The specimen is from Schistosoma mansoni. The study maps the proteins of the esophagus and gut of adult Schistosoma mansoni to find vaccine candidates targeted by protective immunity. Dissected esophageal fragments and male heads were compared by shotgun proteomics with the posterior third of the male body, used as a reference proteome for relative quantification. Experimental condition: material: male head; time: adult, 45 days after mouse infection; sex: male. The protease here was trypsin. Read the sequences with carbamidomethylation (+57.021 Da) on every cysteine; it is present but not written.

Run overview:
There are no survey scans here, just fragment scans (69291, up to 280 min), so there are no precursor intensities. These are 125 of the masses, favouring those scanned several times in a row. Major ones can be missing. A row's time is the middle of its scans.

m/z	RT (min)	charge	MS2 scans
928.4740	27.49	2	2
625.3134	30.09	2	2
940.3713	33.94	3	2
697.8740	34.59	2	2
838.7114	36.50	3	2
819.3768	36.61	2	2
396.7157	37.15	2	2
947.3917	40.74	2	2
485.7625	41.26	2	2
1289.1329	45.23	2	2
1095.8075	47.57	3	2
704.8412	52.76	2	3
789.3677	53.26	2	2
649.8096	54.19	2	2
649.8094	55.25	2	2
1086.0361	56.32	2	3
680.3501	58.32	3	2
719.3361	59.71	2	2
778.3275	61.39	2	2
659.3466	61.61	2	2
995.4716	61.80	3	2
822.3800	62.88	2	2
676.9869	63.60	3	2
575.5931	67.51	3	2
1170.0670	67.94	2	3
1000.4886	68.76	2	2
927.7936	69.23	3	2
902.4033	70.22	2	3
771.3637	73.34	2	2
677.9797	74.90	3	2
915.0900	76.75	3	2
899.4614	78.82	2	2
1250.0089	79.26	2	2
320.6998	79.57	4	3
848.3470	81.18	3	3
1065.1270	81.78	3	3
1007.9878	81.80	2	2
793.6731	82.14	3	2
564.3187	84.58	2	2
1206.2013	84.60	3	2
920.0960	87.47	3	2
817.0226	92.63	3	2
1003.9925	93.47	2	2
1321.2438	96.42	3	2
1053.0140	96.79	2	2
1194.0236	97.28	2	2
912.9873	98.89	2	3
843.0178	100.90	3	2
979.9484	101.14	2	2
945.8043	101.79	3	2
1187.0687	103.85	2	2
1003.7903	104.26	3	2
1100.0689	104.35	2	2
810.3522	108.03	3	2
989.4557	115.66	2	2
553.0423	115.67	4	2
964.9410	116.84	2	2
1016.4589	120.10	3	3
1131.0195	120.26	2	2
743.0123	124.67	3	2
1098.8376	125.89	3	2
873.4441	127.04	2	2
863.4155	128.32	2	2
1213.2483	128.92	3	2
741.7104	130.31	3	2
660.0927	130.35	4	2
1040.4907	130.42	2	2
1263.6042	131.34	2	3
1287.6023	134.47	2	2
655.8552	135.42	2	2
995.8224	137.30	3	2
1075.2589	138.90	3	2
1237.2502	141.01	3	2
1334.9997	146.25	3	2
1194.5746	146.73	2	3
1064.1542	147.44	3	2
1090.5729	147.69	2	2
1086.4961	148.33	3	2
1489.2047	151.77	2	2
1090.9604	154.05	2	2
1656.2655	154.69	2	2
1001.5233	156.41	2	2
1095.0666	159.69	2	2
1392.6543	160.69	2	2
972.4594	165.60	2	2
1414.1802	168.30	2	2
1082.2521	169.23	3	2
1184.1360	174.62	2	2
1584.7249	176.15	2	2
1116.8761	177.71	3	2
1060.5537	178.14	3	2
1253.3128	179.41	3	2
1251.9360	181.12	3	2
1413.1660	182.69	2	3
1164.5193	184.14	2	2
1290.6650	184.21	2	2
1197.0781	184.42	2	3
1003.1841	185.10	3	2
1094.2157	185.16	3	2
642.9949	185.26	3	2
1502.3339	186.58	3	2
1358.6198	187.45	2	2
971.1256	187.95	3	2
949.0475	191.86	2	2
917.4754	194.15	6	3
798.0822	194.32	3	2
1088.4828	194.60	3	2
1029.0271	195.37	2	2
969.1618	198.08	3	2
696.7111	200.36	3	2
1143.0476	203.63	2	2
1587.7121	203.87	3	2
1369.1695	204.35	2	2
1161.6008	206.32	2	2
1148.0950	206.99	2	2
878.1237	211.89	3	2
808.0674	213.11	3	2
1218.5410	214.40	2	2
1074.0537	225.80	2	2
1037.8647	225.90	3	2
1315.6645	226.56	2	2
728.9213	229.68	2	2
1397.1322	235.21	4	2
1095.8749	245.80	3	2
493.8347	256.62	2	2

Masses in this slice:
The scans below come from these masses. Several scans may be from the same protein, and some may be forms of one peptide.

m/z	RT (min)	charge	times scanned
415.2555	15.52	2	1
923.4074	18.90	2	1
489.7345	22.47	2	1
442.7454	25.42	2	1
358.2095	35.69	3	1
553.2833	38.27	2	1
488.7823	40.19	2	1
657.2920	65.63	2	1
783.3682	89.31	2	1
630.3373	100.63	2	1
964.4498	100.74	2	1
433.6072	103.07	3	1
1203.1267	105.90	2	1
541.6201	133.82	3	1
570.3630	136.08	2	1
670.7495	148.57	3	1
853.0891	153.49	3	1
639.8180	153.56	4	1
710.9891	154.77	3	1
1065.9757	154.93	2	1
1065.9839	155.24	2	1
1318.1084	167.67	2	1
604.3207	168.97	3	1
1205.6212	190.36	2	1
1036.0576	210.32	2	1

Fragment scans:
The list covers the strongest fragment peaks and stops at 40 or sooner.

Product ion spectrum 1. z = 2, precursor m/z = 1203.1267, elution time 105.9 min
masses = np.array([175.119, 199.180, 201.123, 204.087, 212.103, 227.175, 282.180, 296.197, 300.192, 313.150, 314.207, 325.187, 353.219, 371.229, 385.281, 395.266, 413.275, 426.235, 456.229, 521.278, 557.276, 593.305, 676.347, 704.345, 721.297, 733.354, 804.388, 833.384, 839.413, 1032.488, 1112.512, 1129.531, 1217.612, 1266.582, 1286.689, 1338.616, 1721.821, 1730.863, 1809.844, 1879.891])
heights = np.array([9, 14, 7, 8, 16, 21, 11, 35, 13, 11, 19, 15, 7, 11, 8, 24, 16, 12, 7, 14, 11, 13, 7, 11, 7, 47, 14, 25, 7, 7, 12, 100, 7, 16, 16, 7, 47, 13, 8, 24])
Annotation:
* 1129.531 = y10
* 1721.821 = y16
* 733.354 = y6
* 296.197 = b3-H2O
* 1879.891 = y18
* 395.266 = b4-H2O
* 227.175 = b2
* 314.207 = b3
* 413.275 = b4
* 1266.582 = y11
* 212.103 = PN internal
* 199.180 = a2
* 521.278 = y4
* 804.388 = y7
* 300.192 = LSV internal
* 593.305 = PSSIAH internal
* 1112.512 = y10-NH3
* 282.180 = LSV-H2O internal
* 371.229 = SVIA internal
* 385.281 = a4
* 201.123 = LS internal
Candidate peptides:
1) ILSVIASPSSIAHPNNAPDCTLK, 99%

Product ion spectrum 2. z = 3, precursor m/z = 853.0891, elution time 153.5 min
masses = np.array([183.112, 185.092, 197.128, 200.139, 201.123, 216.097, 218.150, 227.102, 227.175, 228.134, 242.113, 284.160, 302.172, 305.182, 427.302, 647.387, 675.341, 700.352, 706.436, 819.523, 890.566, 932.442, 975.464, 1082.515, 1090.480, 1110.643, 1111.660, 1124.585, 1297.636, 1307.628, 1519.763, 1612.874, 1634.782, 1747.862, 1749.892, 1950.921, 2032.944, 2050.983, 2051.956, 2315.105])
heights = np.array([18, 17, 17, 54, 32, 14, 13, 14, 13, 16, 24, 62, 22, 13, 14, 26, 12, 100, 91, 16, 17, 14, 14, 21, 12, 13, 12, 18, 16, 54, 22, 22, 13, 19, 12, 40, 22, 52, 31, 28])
Annotation:
* 700.352 = y6
* 2315.105 = y20
* 1297.636 = b12-NH3
Candidate peptides:
1) QLFGDCGRPLVAWQIDPFGHSR with an M+1 precursor, 55%

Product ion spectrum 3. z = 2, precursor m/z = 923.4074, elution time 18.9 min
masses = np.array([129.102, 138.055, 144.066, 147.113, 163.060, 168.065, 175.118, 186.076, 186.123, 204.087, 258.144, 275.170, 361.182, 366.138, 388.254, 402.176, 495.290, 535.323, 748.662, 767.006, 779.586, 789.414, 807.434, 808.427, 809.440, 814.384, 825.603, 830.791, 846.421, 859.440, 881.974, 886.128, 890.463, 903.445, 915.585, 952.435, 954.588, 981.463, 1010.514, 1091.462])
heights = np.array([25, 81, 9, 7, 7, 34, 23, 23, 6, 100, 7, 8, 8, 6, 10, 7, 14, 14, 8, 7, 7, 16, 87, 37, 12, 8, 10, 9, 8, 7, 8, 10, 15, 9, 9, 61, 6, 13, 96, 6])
Annotation:
* 204.087 = oxonium HexNAc
* 1010.514 = Y1
* 807.434 = Y0
* 138.055 = oxonium HexNAc fragment
* 168.065 = oxonium HexNAc-2H2O
* 129.102 = y1-H2O
* 186.076 = oxonium HexNAc-H2O
* 535.323 = y4
* 388.254 = y3
* 144.066 = oxonium HexNAc fragment
* 275.170 = y2
* 147.113 = y1
* 258.144 = y2-NH3
* 402.176 = b4-H2O
* 366.138 = oxonium HexHexNAc
Candidate peptides:
1) NGTFIQK carrying about 1038 Da of N-glycan of unsettled composition, 90%

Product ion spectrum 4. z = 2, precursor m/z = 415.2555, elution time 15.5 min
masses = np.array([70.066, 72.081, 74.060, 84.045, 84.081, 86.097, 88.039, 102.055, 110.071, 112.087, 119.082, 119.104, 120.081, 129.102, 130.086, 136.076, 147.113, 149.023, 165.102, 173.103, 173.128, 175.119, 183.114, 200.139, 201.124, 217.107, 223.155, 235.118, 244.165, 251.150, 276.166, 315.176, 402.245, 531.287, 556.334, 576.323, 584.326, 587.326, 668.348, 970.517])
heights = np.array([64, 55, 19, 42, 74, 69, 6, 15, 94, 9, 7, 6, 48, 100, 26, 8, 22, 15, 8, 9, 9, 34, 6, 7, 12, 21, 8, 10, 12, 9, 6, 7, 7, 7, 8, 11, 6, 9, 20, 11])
Annotation:
* 129.102 = y1-H2O
* 110.071 = H immonium
* 84.081 = K-NH3 immonium
* 86.097 = L/I immonium
* 70.066 = P immonium
* 72.081 = V immonium
* 130.086 = y1-NH3
* 147.113 = y1
* 251.150 = b2
* 556.334 = a5
* 223.155 = a2
* 584.326 = b5
Candidate peptides:
1) HLVPHVK, 90%

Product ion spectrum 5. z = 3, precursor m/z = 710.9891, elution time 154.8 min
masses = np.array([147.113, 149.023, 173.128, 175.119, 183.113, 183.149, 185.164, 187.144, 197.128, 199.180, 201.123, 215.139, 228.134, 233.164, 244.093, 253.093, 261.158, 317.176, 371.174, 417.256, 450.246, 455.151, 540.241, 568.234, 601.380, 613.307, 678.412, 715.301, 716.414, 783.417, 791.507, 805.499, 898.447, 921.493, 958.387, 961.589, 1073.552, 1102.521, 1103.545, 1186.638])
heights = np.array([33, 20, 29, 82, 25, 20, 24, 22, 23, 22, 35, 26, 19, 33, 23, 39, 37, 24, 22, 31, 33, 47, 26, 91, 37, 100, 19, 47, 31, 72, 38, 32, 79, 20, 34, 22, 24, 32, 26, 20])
Annotation:
* 613.307 = y4
* 568.234 = b5
* 175.119 = y1
* 898.447 = y7
* 783.417 = y6
* 455.151 = b4
* 715.301 = b6
* 253.093 = b2
* 261.158 = LF internal
* 958.387 = b8
* 233.164 = LF-CO internal
* 450.246 = y3
* 1102.521 = y9
* 540.241 = a5
* 244.093 = QD internal
Candidate peptides:
1) DHSDLFQDAGFDAVYFQR, 99%

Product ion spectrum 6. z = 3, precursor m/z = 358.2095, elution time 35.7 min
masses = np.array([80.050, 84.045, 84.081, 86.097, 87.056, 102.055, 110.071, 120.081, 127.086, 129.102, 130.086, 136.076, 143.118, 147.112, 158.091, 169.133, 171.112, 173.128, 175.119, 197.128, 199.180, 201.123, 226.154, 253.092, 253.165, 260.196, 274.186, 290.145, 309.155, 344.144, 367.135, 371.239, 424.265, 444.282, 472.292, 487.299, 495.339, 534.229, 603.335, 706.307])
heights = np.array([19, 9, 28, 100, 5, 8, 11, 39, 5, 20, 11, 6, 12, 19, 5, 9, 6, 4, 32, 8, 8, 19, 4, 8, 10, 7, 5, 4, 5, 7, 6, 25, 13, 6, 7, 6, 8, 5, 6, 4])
Annotation:
* 120.081 = F immonium
* 175.119 = y1
* 84.081 = K-NH3 immonium
* 371.239 = y3
* 84.045 = E-H2O immonium
* 102.055 = E immonium
* 472.292 = b4
* 274.186 = y2
* 158.091 = y1-NH3
* 226.154 = b2
Candidate peptides:
1) KPVFETPVR, 99%

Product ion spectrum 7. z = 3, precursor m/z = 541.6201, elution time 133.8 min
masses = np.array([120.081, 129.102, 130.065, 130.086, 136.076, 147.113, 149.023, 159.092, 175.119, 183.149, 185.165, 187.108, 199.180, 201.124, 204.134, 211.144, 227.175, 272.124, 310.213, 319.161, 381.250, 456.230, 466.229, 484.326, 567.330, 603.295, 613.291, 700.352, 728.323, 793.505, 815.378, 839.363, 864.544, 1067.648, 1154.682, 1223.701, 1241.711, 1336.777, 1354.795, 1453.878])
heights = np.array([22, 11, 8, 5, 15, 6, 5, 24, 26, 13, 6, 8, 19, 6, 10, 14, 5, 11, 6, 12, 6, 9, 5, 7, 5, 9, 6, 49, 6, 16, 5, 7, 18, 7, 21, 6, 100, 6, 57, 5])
Annotation:
* 700.352 = y6
* 175.119 = y1
* 159.092 = W immonium
* 120.081 = F immonium
* 211.144 = b2
* 183.149 = a2
* 603.295 = y5
* 456.230 = y4
* 310.213 = b3
* 613.291 = y10-NH3^2+
* 381.250 = b4
* 815.378 = y7
* 567.330 = b5
Candidate peptides:
1) PLVAWQIDPFGHSR, 99%

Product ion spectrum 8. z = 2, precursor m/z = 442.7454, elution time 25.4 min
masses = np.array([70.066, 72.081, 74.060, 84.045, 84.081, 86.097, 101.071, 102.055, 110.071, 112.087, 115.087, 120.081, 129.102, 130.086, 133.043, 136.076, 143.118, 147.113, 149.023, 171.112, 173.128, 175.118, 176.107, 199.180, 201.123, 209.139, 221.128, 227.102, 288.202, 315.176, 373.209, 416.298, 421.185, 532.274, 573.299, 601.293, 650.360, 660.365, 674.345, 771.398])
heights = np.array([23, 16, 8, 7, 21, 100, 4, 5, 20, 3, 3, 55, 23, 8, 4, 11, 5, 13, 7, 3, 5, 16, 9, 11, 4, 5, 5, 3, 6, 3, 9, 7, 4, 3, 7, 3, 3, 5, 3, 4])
Annotation:
* 86.097 = L/I immonium
* 129.102 = y1-H2O
* 70.066 = P immonium
* 84.081 = K-NH3 immonium
* 147.113 = y1
* 373.209 = y3
* 130.086 = y1-NH3
* 84.045 = E-H2O immonium
* 143.118 = a2
* 102.055 = E immonium
* 771.398 = y7
* 171.112 = b2
* 601.293 = y5
Candidate peptides:
1) LGINNPEK, 99%

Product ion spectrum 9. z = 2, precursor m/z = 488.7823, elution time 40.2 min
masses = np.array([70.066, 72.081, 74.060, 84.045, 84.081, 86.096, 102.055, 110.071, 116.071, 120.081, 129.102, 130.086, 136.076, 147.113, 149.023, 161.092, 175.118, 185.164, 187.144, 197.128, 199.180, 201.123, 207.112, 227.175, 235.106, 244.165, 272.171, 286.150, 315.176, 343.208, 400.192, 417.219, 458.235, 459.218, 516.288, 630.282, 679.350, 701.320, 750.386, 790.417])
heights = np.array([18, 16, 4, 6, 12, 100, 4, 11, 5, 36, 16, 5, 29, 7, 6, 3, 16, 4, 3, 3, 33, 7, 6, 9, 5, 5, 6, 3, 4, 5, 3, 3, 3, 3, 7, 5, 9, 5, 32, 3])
Annotation:
* 86.096 = L/I immonium
* 199.180 = a2
* 750.386 = y6
* 136.076 = Y immonium
* 72.081 = V immonium
* 175.118 = y1
* 227.175 = b2
* 679.350 = y5
* 516.288 = y4
* 207.112 = AY-CO internal
* 84.045 = Q-NH3 immonium
* 235.106 = AY internal
* 286.150 = y2-NH3
* 417.219 = y3
* 400.192 = y3-NH3
Candidate peptides:
1) LIAYVNQR, 99%

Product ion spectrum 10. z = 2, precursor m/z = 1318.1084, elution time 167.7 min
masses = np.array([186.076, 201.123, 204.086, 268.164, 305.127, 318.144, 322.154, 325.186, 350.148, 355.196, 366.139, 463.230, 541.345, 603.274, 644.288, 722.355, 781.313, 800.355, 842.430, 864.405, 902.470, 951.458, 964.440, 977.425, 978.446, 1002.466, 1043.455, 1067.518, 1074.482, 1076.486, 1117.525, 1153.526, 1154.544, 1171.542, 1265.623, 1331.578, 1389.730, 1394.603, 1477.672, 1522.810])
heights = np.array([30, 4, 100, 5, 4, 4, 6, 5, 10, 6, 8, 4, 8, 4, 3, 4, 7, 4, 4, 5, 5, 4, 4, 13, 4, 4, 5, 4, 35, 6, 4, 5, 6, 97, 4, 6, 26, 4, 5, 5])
Annotation:
* 1171.542 = y11
* 1074.482 = y10
* 977.425 = y9
* 350.148 = b2
* 781.313 = y7
* 322.154 = a2
* 1331.578 = y12
* 355.196 = PGIS internal
* 1153.526 = y11-H2O
* 325.186 = PIN internal
* 268.164 = LPG internal
* 463.230 = b3
Candidate peptides:
1) WYLPGISPINYCPPPVGSESNCK, 90%

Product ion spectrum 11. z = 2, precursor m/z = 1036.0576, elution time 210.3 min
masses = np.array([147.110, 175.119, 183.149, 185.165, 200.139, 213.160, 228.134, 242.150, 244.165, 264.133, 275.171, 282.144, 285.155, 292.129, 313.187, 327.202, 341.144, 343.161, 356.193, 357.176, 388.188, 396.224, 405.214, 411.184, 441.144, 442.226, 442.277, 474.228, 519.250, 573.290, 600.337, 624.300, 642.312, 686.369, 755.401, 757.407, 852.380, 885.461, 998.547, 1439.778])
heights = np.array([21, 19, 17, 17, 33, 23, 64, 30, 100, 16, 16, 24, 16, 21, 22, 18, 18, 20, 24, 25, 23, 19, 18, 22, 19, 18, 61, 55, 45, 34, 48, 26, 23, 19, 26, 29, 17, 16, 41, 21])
Annotation:
* 244.165 = y2
* 228.134 = b3
* 474.228 = y4
* 519.250 = b5
* 998.547 = y9
* 573.290 = y5
* 200.139 = a3
* 242.150 = IQ internal
* 757.407 = y7
* 356.193 = b4
* 213.160 = VI internal
* 313.187 = IQA internal
* 1439.778 = y13
* 292.129 = QY internal
* 343.161 = LDN internal
* 686.369 = y6
* 327.202 = NVI internal
* 442.226 = LDNV internal
* 405.214 = QYI internal
* 185.165 = VI-CO internal
* 264.133 = QY-CO internal
* 285.155 = GVQ internal
* 885.461 = y8
Candidate peptides:
1) AGVQYILDNVIQALVDDPK, 99%

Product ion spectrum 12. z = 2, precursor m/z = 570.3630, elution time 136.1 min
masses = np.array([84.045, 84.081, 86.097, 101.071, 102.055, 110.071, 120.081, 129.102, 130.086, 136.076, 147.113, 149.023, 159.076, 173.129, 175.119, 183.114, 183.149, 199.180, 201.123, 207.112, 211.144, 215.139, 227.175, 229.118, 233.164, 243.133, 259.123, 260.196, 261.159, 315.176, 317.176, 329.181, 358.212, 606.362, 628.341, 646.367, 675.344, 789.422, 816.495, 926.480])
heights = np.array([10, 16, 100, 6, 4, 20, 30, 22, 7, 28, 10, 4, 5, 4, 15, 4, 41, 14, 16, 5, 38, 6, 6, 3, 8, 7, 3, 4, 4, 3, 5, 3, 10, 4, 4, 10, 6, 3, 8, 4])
Annotation:
* 86.097 = L/I immonium
* 183.149 = a2
* 211.144 = b2
* 120.081 = F immonium
* 129.102 = y1-H2O
* 84.081 = K-NH3 immonium
* 201.123 = y2-NH3
* 199.180 = II-CO internal
* 358.212 = PLF internal
* 147.113 = y1
* 84.045 = Q-NH3 immonium
* 816.495 = y7
* 233.164 = LF-CO internal
* 130.086 = y1-NH3
* 101.071 = Q immonium
* 227.175 = II internal
* 261.159 = LF internal
* 606.362 = y5
* 329.181 = y3-NH3
Candidate peptides:
1) PIIPLFIQAK, 60%

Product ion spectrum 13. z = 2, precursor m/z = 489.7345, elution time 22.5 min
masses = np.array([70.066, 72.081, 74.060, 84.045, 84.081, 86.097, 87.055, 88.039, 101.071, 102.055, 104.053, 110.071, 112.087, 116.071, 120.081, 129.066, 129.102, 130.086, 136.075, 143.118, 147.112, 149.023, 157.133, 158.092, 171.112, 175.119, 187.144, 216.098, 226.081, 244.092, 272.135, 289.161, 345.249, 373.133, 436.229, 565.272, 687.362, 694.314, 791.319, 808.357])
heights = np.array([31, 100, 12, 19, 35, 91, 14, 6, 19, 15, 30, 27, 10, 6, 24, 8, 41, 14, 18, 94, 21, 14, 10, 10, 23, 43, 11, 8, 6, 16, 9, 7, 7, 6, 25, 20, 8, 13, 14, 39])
Annotation:
* 72.081 = V immonium
* 143.118 = a2
* 175.119 = y1
* 808.357 = y6
* 436.229 = y3
* 120.081 = F immonium
* 171.112 = b2
* 565.272 = y4
* 84.045 = E-H2O immonium
* 244.092 = NE internal
* 102.055 = E immonium
* 87.055 = N immonium
* 694.314 = y5
* 158.092 = y1-NH3
* 112.087 = R-NH3 immonium
* 272.135 = y2-NH3
* 216.098 = NE-CO internal
* 289.161 = y2
* 373.133 = NEE internal
* 226.081 = NE-H2O internal
Candidate peptides:
1) AVNEEFNR, 99%

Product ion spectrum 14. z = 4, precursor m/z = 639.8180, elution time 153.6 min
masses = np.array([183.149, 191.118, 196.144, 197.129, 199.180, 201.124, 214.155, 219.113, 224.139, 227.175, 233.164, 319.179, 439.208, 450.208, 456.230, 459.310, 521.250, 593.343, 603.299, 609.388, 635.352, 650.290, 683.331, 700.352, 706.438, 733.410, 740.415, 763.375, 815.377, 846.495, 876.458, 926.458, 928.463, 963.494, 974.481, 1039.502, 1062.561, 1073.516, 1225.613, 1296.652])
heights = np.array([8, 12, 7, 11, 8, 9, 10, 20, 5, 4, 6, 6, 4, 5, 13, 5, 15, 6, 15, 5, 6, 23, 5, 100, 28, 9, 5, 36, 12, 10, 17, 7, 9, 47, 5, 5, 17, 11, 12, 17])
Against scan 7, this peptide measures about 933.40 Da heavier. Shared peaks include scan 7's y4, y5, y6 and y7.
Annotation:
* 700.352 = y6
* 1296.652 = b12-H2O
* 603.299 = y5
* 456.230 = y4
* 815.377 = y7
* 1225.613 = b11-H2O
* 214.155 = a2
* 928.463 = y8
* 683.331 = y6-NH3
* 224.139 = b2-H2O
* 1039.502 = y9-NH3
* 439.208 = y4-NH3
Candidate peptides:
1) QLFGDCGRPLVAWQIDPFGHSR, 60%

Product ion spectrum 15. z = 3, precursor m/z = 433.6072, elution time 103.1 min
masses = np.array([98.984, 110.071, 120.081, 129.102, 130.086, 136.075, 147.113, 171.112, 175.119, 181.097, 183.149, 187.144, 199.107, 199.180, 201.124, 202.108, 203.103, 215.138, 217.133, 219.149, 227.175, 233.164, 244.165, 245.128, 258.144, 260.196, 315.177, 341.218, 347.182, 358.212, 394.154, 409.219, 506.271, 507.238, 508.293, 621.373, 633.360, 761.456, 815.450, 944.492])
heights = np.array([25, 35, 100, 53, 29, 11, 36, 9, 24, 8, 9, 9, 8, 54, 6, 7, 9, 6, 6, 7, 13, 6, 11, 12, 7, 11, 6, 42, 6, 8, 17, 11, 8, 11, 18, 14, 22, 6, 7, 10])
Annotation:
* 120.081 = F immonium
* 199.180 = a2
* 129.102 = y1-H2O
* 147.113 = y1
* 130.086 = y1-NH3
* 633.360 = y5
* 227.175 = b2
* 258.144 = y2-H2O
* 761.456 = y6
Candidate peptides:
1) LLPTLKPFIEK, 90%
Probably co-isolated: FPLEGHIVSFR/3 at m/z 434.57, with y1 175.119, b2 245.128, b3 358.212, y3 409.219, y5 621.373, y7 815.450, y8 944.492

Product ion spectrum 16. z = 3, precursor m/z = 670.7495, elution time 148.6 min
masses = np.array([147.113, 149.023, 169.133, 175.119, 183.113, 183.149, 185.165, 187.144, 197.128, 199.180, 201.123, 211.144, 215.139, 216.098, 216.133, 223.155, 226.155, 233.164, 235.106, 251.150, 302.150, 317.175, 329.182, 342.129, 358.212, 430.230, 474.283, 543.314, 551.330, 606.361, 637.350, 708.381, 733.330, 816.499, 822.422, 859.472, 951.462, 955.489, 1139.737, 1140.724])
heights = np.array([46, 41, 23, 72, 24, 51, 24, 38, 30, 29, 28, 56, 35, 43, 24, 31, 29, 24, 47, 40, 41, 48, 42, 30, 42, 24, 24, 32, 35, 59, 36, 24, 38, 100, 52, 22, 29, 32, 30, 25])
Annotation:
* 816.499 = y7
* 606.361 = y5
* 147.113 = y1
* 358.212 = PLF internal
* 329.182 = y3-NH3
* 187.144 = a2
* 215.139 = b2
* 543.314 = b5
* 197.128 = b2-H2O
* 201.123 = y2-NH3
* 430.230 = b4
Candidate peptides:
1) ITSQIISKPIIPLFIQAK, 90%

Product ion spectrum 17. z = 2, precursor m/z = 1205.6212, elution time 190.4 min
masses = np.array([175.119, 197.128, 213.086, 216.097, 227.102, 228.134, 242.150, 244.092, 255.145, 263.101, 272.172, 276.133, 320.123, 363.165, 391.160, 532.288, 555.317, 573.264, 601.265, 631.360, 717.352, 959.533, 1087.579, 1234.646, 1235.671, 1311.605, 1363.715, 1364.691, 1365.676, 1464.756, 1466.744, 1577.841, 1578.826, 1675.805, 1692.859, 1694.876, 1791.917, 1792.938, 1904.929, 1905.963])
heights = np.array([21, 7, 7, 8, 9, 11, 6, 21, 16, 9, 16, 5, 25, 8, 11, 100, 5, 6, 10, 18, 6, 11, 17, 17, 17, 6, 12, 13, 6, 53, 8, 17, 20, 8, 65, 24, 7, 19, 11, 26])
Annotation: none
Candidate peptides: no reliable match
Several fragments fit a peptide of similar m/z: FDGALNVDLTEFQTNLVPYPR/2 at m/z 1205.11, with y1 175.119, b2 263.101, y2 272.172, b3 320.123, b4 391.160, y4 532.288, y5 631.360, b7 717.352, y8 959.533, y12 1464.756, y13 1577.841, y14 1692.859, y15 1791.917, y16 1905.963

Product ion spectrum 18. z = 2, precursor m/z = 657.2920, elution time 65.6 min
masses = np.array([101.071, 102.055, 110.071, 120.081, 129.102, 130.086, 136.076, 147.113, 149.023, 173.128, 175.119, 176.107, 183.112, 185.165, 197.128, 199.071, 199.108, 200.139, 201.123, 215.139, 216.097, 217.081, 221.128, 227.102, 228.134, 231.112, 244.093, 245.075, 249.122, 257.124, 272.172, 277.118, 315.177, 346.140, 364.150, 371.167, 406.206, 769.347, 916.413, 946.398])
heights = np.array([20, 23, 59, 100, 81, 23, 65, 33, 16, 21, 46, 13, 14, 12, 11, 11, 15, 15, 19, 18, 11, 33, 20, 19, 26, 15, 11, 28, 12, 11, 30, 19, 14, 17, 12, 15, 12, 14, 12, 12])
Annotation:
* 120.081 = F immonium
* 175.119 = y1
* 102.055 = E immonium
* 769.347 = y7
* 916.413 = y8
* 406.206 = y4
Candidate peptides:
1) NPGEFFTDSSGR, 90%

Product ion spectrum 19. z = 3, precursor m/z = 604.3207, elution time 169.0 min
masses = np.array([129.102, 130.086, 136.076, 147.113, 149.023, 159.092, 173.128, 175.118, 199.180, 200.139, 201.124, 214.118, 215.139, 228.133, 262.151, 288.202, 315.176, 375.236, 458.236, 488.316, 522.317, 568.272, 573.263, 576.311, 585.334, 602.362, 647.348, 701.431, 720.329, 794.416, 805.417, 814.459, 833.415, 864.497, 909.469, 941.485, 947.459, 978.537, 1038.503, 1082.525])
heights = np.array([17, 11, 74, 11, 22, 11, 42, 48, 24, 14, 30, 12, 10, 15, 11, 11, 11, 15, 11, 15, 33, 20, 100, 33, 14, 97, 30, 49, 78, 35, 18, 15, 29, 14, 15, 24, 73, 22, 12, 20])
Annotation:
* 573.263 = b5
* 602.362 = y5
* 720.329 = b6
* 136.076 = Y immonium
* 947.459 = b8
* 701.431 = y6
* 175.118 = y1
* 173.128 = IS-CO internal
* 201.124 = IS internal
* 833.415 = b7
* 978.537 = y8
* 805.417 = a7
* 375.236 = y3
* 488.316 = y4
* 228.133 = LN internal
* 864.497 = y7
* 200.139 = LN-CO internal
* 585.334 = y5-NH3
* 214.118 = VN internal
* 458.236 = b4
* 262.151 = y2
Candidate peptides:
1) SRVDDFLNYVNLISR, 99%

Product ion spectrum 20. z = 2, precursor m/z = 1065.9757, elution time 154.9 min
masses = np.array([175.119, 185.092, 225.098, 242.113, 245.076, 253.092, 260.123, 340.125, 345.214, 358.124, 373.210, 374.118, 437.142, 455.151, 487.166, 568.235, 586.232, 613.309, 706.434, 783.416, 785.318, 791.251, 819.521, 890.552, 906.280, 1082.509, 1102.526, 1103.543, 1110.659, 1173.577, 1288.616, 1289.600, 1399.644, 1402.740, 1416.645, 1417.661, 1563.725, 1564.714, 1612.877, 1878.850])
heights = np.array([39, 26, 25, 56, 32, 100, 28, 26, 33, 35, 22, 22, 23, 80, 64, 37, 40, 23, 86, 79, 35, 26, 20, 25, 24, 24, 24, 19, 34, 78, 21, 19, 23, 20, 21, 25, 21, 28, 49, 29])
The same neutral mass as scan 5, in a different charge state and at about the same time. Recurring here: scan 5's b2, b4, b5, y1, y4, y6 and y9.
Annotation:
* 253.092 = b2
* 455.151 = b4
* 783.416 = y6
* 1173.577 = y10
* 175.119 = y1
* 568.235 = b5
* 1878.850 = y16
* 340.125 = b3
* 225.098 = a2
* 1102.526 = y9
* 1399.644 = y12-NH3
* 437.142 = b4-H2O
* 613.309 = y4
* 1288.616 = y11
* 1416.645 = y12
* 1563.725 = y13
Candidate peptides:
1) DHSDLFQDAGFDAVYFQR, 99%

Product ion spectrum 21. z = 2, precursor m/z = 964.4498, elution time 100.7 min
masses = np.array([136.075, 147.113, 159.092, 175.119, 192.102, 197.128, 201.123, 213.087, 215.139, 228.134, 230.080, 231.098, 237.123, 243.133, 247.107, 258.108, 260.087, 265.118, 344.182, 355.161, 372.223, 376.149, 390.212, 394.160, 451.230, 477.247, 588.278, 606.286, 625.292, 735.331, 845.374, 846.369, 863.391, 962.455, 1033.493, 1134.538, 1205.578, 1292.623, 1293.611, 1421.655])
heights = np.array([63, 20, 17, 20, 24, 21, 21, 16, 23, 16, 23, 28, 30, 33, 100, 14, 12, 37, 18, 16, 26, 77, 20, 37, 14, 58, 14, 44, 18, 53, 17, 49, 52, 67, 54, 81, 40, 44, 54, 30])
Annotation:
* 247.107 = b2-H2O
* 1134.538 = y10
* 376.149 = b3-H2O
* 962.455 = y8
* 136.075 = Y immonium
* 477.247 = y4
* 1033.493 = y9
* 735.331 = y6
* 863.391 = y7
* 846.369 = y7-NH3
* 1292.623 = y12
* 606.286 = y5
* 1205.578 = y11
* 265.118 = b2
* 394.160 = b3
* 243.133 = EL internal
* 1421.655 = y13
* 237.123 = a2
* 231.098 = TE internal
* 215.139 = EL-CO internal
* 390.212 = y3
* 147.113 = y1
* 344.182 = TEL internal
* 159.092 = W immonium
* 845.374 = y7-H2O
* 228.134 = VQ internal
* 213.087 = TE-H2O internal
* 588.278 = y5-H2O
* 258.108 = QE internal
Candidate peptides:
1) YTELESATAVQEESGWK, 99%

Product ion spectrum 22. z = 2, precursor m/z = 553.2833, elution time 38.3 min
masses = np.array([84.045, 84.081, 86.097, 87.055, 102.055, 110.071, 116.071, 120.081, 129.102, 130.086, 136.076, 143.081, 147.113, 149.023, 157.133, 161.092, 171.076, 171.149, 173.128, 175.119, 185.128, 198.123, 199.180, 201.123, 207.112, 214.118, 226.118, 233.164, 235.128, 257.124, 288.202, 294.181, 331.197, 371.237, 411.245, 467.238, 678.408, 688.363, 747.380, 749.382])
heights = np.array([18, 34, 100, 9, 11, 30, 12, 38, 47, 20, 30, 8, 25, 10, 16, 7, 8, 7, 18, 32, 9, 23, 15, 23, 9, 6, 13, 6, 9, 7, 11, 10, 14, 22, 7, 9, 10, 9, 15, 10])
Annotation:
* 86.097 = L/I immonium
* 129.102 = y1-H2O
* 84.081 = K-NH3 immonium
* 147.113 = y1
* 130.086 = y1-NH3
* 199.180 = a2
* 331.197 = y3
Candidate peptides:
1) LLCSVSDPSK, 60%

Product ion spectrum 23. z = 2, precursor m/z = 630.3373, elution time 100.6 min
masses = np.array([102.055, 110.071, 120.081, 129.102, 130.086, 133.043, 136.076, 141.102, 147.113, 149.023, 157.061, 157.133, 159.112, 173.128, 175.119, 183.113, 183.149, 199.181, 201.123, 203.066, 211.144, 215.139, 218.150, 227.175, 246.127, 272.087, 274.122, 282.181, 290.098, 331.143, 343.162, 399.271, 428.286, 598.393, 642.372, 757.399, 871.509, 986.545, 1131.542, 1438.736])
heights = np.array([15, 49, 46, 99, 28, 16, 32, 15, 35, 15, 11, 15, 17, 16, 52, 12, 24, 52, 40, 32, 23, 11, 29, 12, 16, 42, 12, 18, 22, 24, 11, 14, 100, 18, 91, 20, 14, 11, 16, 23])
Annotation:
* 428.286 = y4
* 129.102 = y1-H2O
* 272.087 = b3-H2O
* 201.123 = y2-NH3
* 147.113 = y1
* 203.066 = b2
* 218.150 = y2
* 130.086 = y1-NH3
* 331.143 = CLG internal
* 290.098 = b3
* 598.393 = y6
* 282.181 = PLA internal
* 133.043 = C(cam) immonium
* 871.509 = y8
Candidate peptides:
1) SDSVCLGIPLAK, 99%

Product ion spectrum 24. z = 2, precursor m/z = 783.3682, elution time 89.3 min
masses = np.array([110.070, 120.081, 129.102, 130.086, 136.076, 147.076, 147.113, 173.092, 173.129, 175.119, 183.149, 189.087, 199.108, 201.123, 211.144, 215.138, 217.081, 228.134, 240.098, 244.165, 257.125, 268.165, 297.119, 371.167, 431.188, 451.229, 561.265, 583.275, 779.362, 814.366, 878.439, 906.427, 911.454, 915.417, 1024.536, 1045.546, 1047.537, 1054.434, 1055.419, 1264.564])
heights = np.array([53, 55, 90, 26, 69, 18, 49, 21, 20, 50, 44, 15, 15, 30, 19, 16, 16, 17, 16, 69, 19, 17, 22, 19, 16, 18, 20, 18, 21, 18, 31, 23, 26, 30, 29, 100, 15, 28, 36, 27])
Annotation:
* 129.102 = y1-H2O
* 120.081 = F immonium
* 147.113 = y1
* 1054.434 = y9
* 1264.564 = y11
* 130.086 = y1-NH3
* 561.265 = y5
* 189.087 = b2
Candidate peptides:
1) TSIPLGCFEGNQDK, 90%

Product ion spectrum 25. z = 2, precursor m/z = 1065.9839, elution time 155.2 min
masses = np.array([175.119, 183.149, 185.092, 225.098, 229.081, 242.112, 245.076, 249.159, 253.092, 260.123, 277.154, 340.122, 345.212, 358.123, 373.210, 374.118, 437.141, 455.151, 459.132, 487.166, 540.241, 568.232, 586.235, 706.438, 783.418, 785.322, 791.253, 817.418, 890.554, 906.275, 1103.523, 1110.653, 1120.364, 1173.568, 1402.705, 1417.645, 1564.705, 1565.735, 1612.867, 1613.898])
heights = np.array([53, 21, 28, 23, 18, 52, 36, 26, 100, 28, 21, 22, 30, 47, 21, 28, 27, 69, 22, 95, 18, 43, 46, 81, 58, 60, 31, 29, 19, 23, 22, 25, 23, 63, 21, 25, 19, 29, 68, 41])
Same neutral mass as scan 5, in a different charge state and at about the same time. The peaks in common include scan 5's b2, b4, b5, y1 and y6.
Annotation:
* 253.092 = b2
* 455.151 = b4
* 1173.568 = y10
* 783.418 = y6
* 175.119 = y1
* 568.232 = b5
* 437.141 = b4-H2O
* 225.098 = a2
* 340.122 = b3
* 540.241 = a5
Candidate peptides:
1) DHSDLFQDAGFDAVYFQR, 90%

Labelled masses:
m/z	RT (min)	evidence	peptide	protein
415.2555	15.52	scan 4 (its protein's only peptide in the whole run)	HLVPHVK	Putative ribonuclease z, chloroplast (A0A3Q0KQ79) (rests on one peptide)
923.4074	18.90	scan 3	NGTFIQK, glycosylated (about 1038 Da of glycan, composition uncertain)	Alpha-mannosidase (A0A3Q0KLW3)
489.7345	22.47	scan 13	AVNEEFNR	Alpha-mannosidase (A0A3Q0KLW3)
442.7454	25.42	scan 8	LGINNPEK	Polysacc_synt_4 domain-containing protein (A0A5K4FE28)
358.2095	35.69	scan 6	KPVFETPVR	Transmembrane 9 superfamily member (A0A3Q0KRR9)
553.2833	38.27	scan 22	LLCSVSDPSK (uncertain)	Polysacc_synt_4 domain-containing protein (A0A5K4FE28), if the peptide is right
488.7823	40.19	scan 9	LIAYVNQR	Alpha-mannosidase (A0A3Q0KLW3)
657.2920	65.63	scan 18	NPGEFFTDSSGR	Alpha-mannosidase (A0A3Q0KLW3)
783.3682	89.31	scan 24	TSIPLGCFEGNQDK	Transmembrane 9 superfamily member (A0A3Q0KRR9)
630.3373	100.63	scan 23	SDSVCLGIPLAK	Transmembrane 9 superfamily member (A0A3Q0KRR9)
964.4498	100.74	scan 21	YTELESATAVQEESGWK	Transmembrane 9 superfamily member (A0A3Q0KRR9)
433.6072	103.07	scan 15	LLPTLKPFIEK	Alpha-mannosidase (A0A3Q0KLW3)
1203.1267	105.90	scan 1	ILSVIASPSSIAHPNNAPDCTLK	Transmembrane 9 superfamily member (A0A3Q0KRR9)
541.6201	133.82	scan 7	PLVAWQIDPFGHSR	Alpha-mannosidase (A0A3Q0KLW3)
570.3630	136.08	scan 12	PIIPLFIQAK (uncertain)	Alpha-mannosidase (A0A3Q0KLW3), if the peptide is right
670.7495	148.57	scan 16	ITSQIISKPIIPLFIQAK	Alpha-mannosidase (A0A3Q0KLW3)
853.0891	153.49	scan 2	QLFGDCGRPLVAWQIDPFGHSR with an M+1 precursor (uncertain)	Alpha-mannosidase (A0A3Q0KLW3), if the peptide is right
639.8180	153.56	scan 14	QLFGDCGRPLVAWQIDPFGHSR (uncertain)	Alpha-mannosidase (A0A3Q0KLW3), if the peptide is right
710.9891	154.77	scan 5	DHSDLFQDAGFDAVYFQR	Alpha-mannosidase (A0A3Q0KLW3)
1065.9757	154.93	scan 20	DHSDLFQDAGFDAVYFQR	Alpha-mannosidase (A0A3Q0KLW3)
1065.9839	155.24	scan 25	DHSDLFQDAGFDAVYFQR	Alpha-mannosidase (A0A3Q0KLW3)
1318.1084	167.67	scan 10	WYLPGISPINYCPPPVGSESNCK	Transmembrane 9 superfamily member (A0A3Q0KRR9)
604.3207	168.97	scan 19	SRVDDFLNYVNLISR	Alpha-mannosidase (A0A3Q0KLW3)
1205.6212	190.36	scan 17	unknown	-
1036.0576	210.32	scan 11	AGVQYILDNVIQALVDDPK	Alpha-mannosidase (A0A3Q0KLW3)

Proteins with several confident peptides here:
- Scans 1, 6, 10, 21, 23 and 24: 6 peptides of Transmembrane 9 superfamily member (A0A3Q0KRR9). These scans cover residues 22-44, 160-185, 218-240, 321-337 and 483-491 of its 651 residues.
- Scans 3, 5, 7, 9, 11, 13, 15, 16, 18, 19, 20 and 25: 10 peptides of Alpha-mannosidase (A0A3Q0KLW3). These scans cover residues 94-112, 188-219, 290-304, 334-341, 362-369, 491-501, 757-763, 835-846 and 976-993 of its 1159 residues. Scans 2, 12 and 14 may belong here too.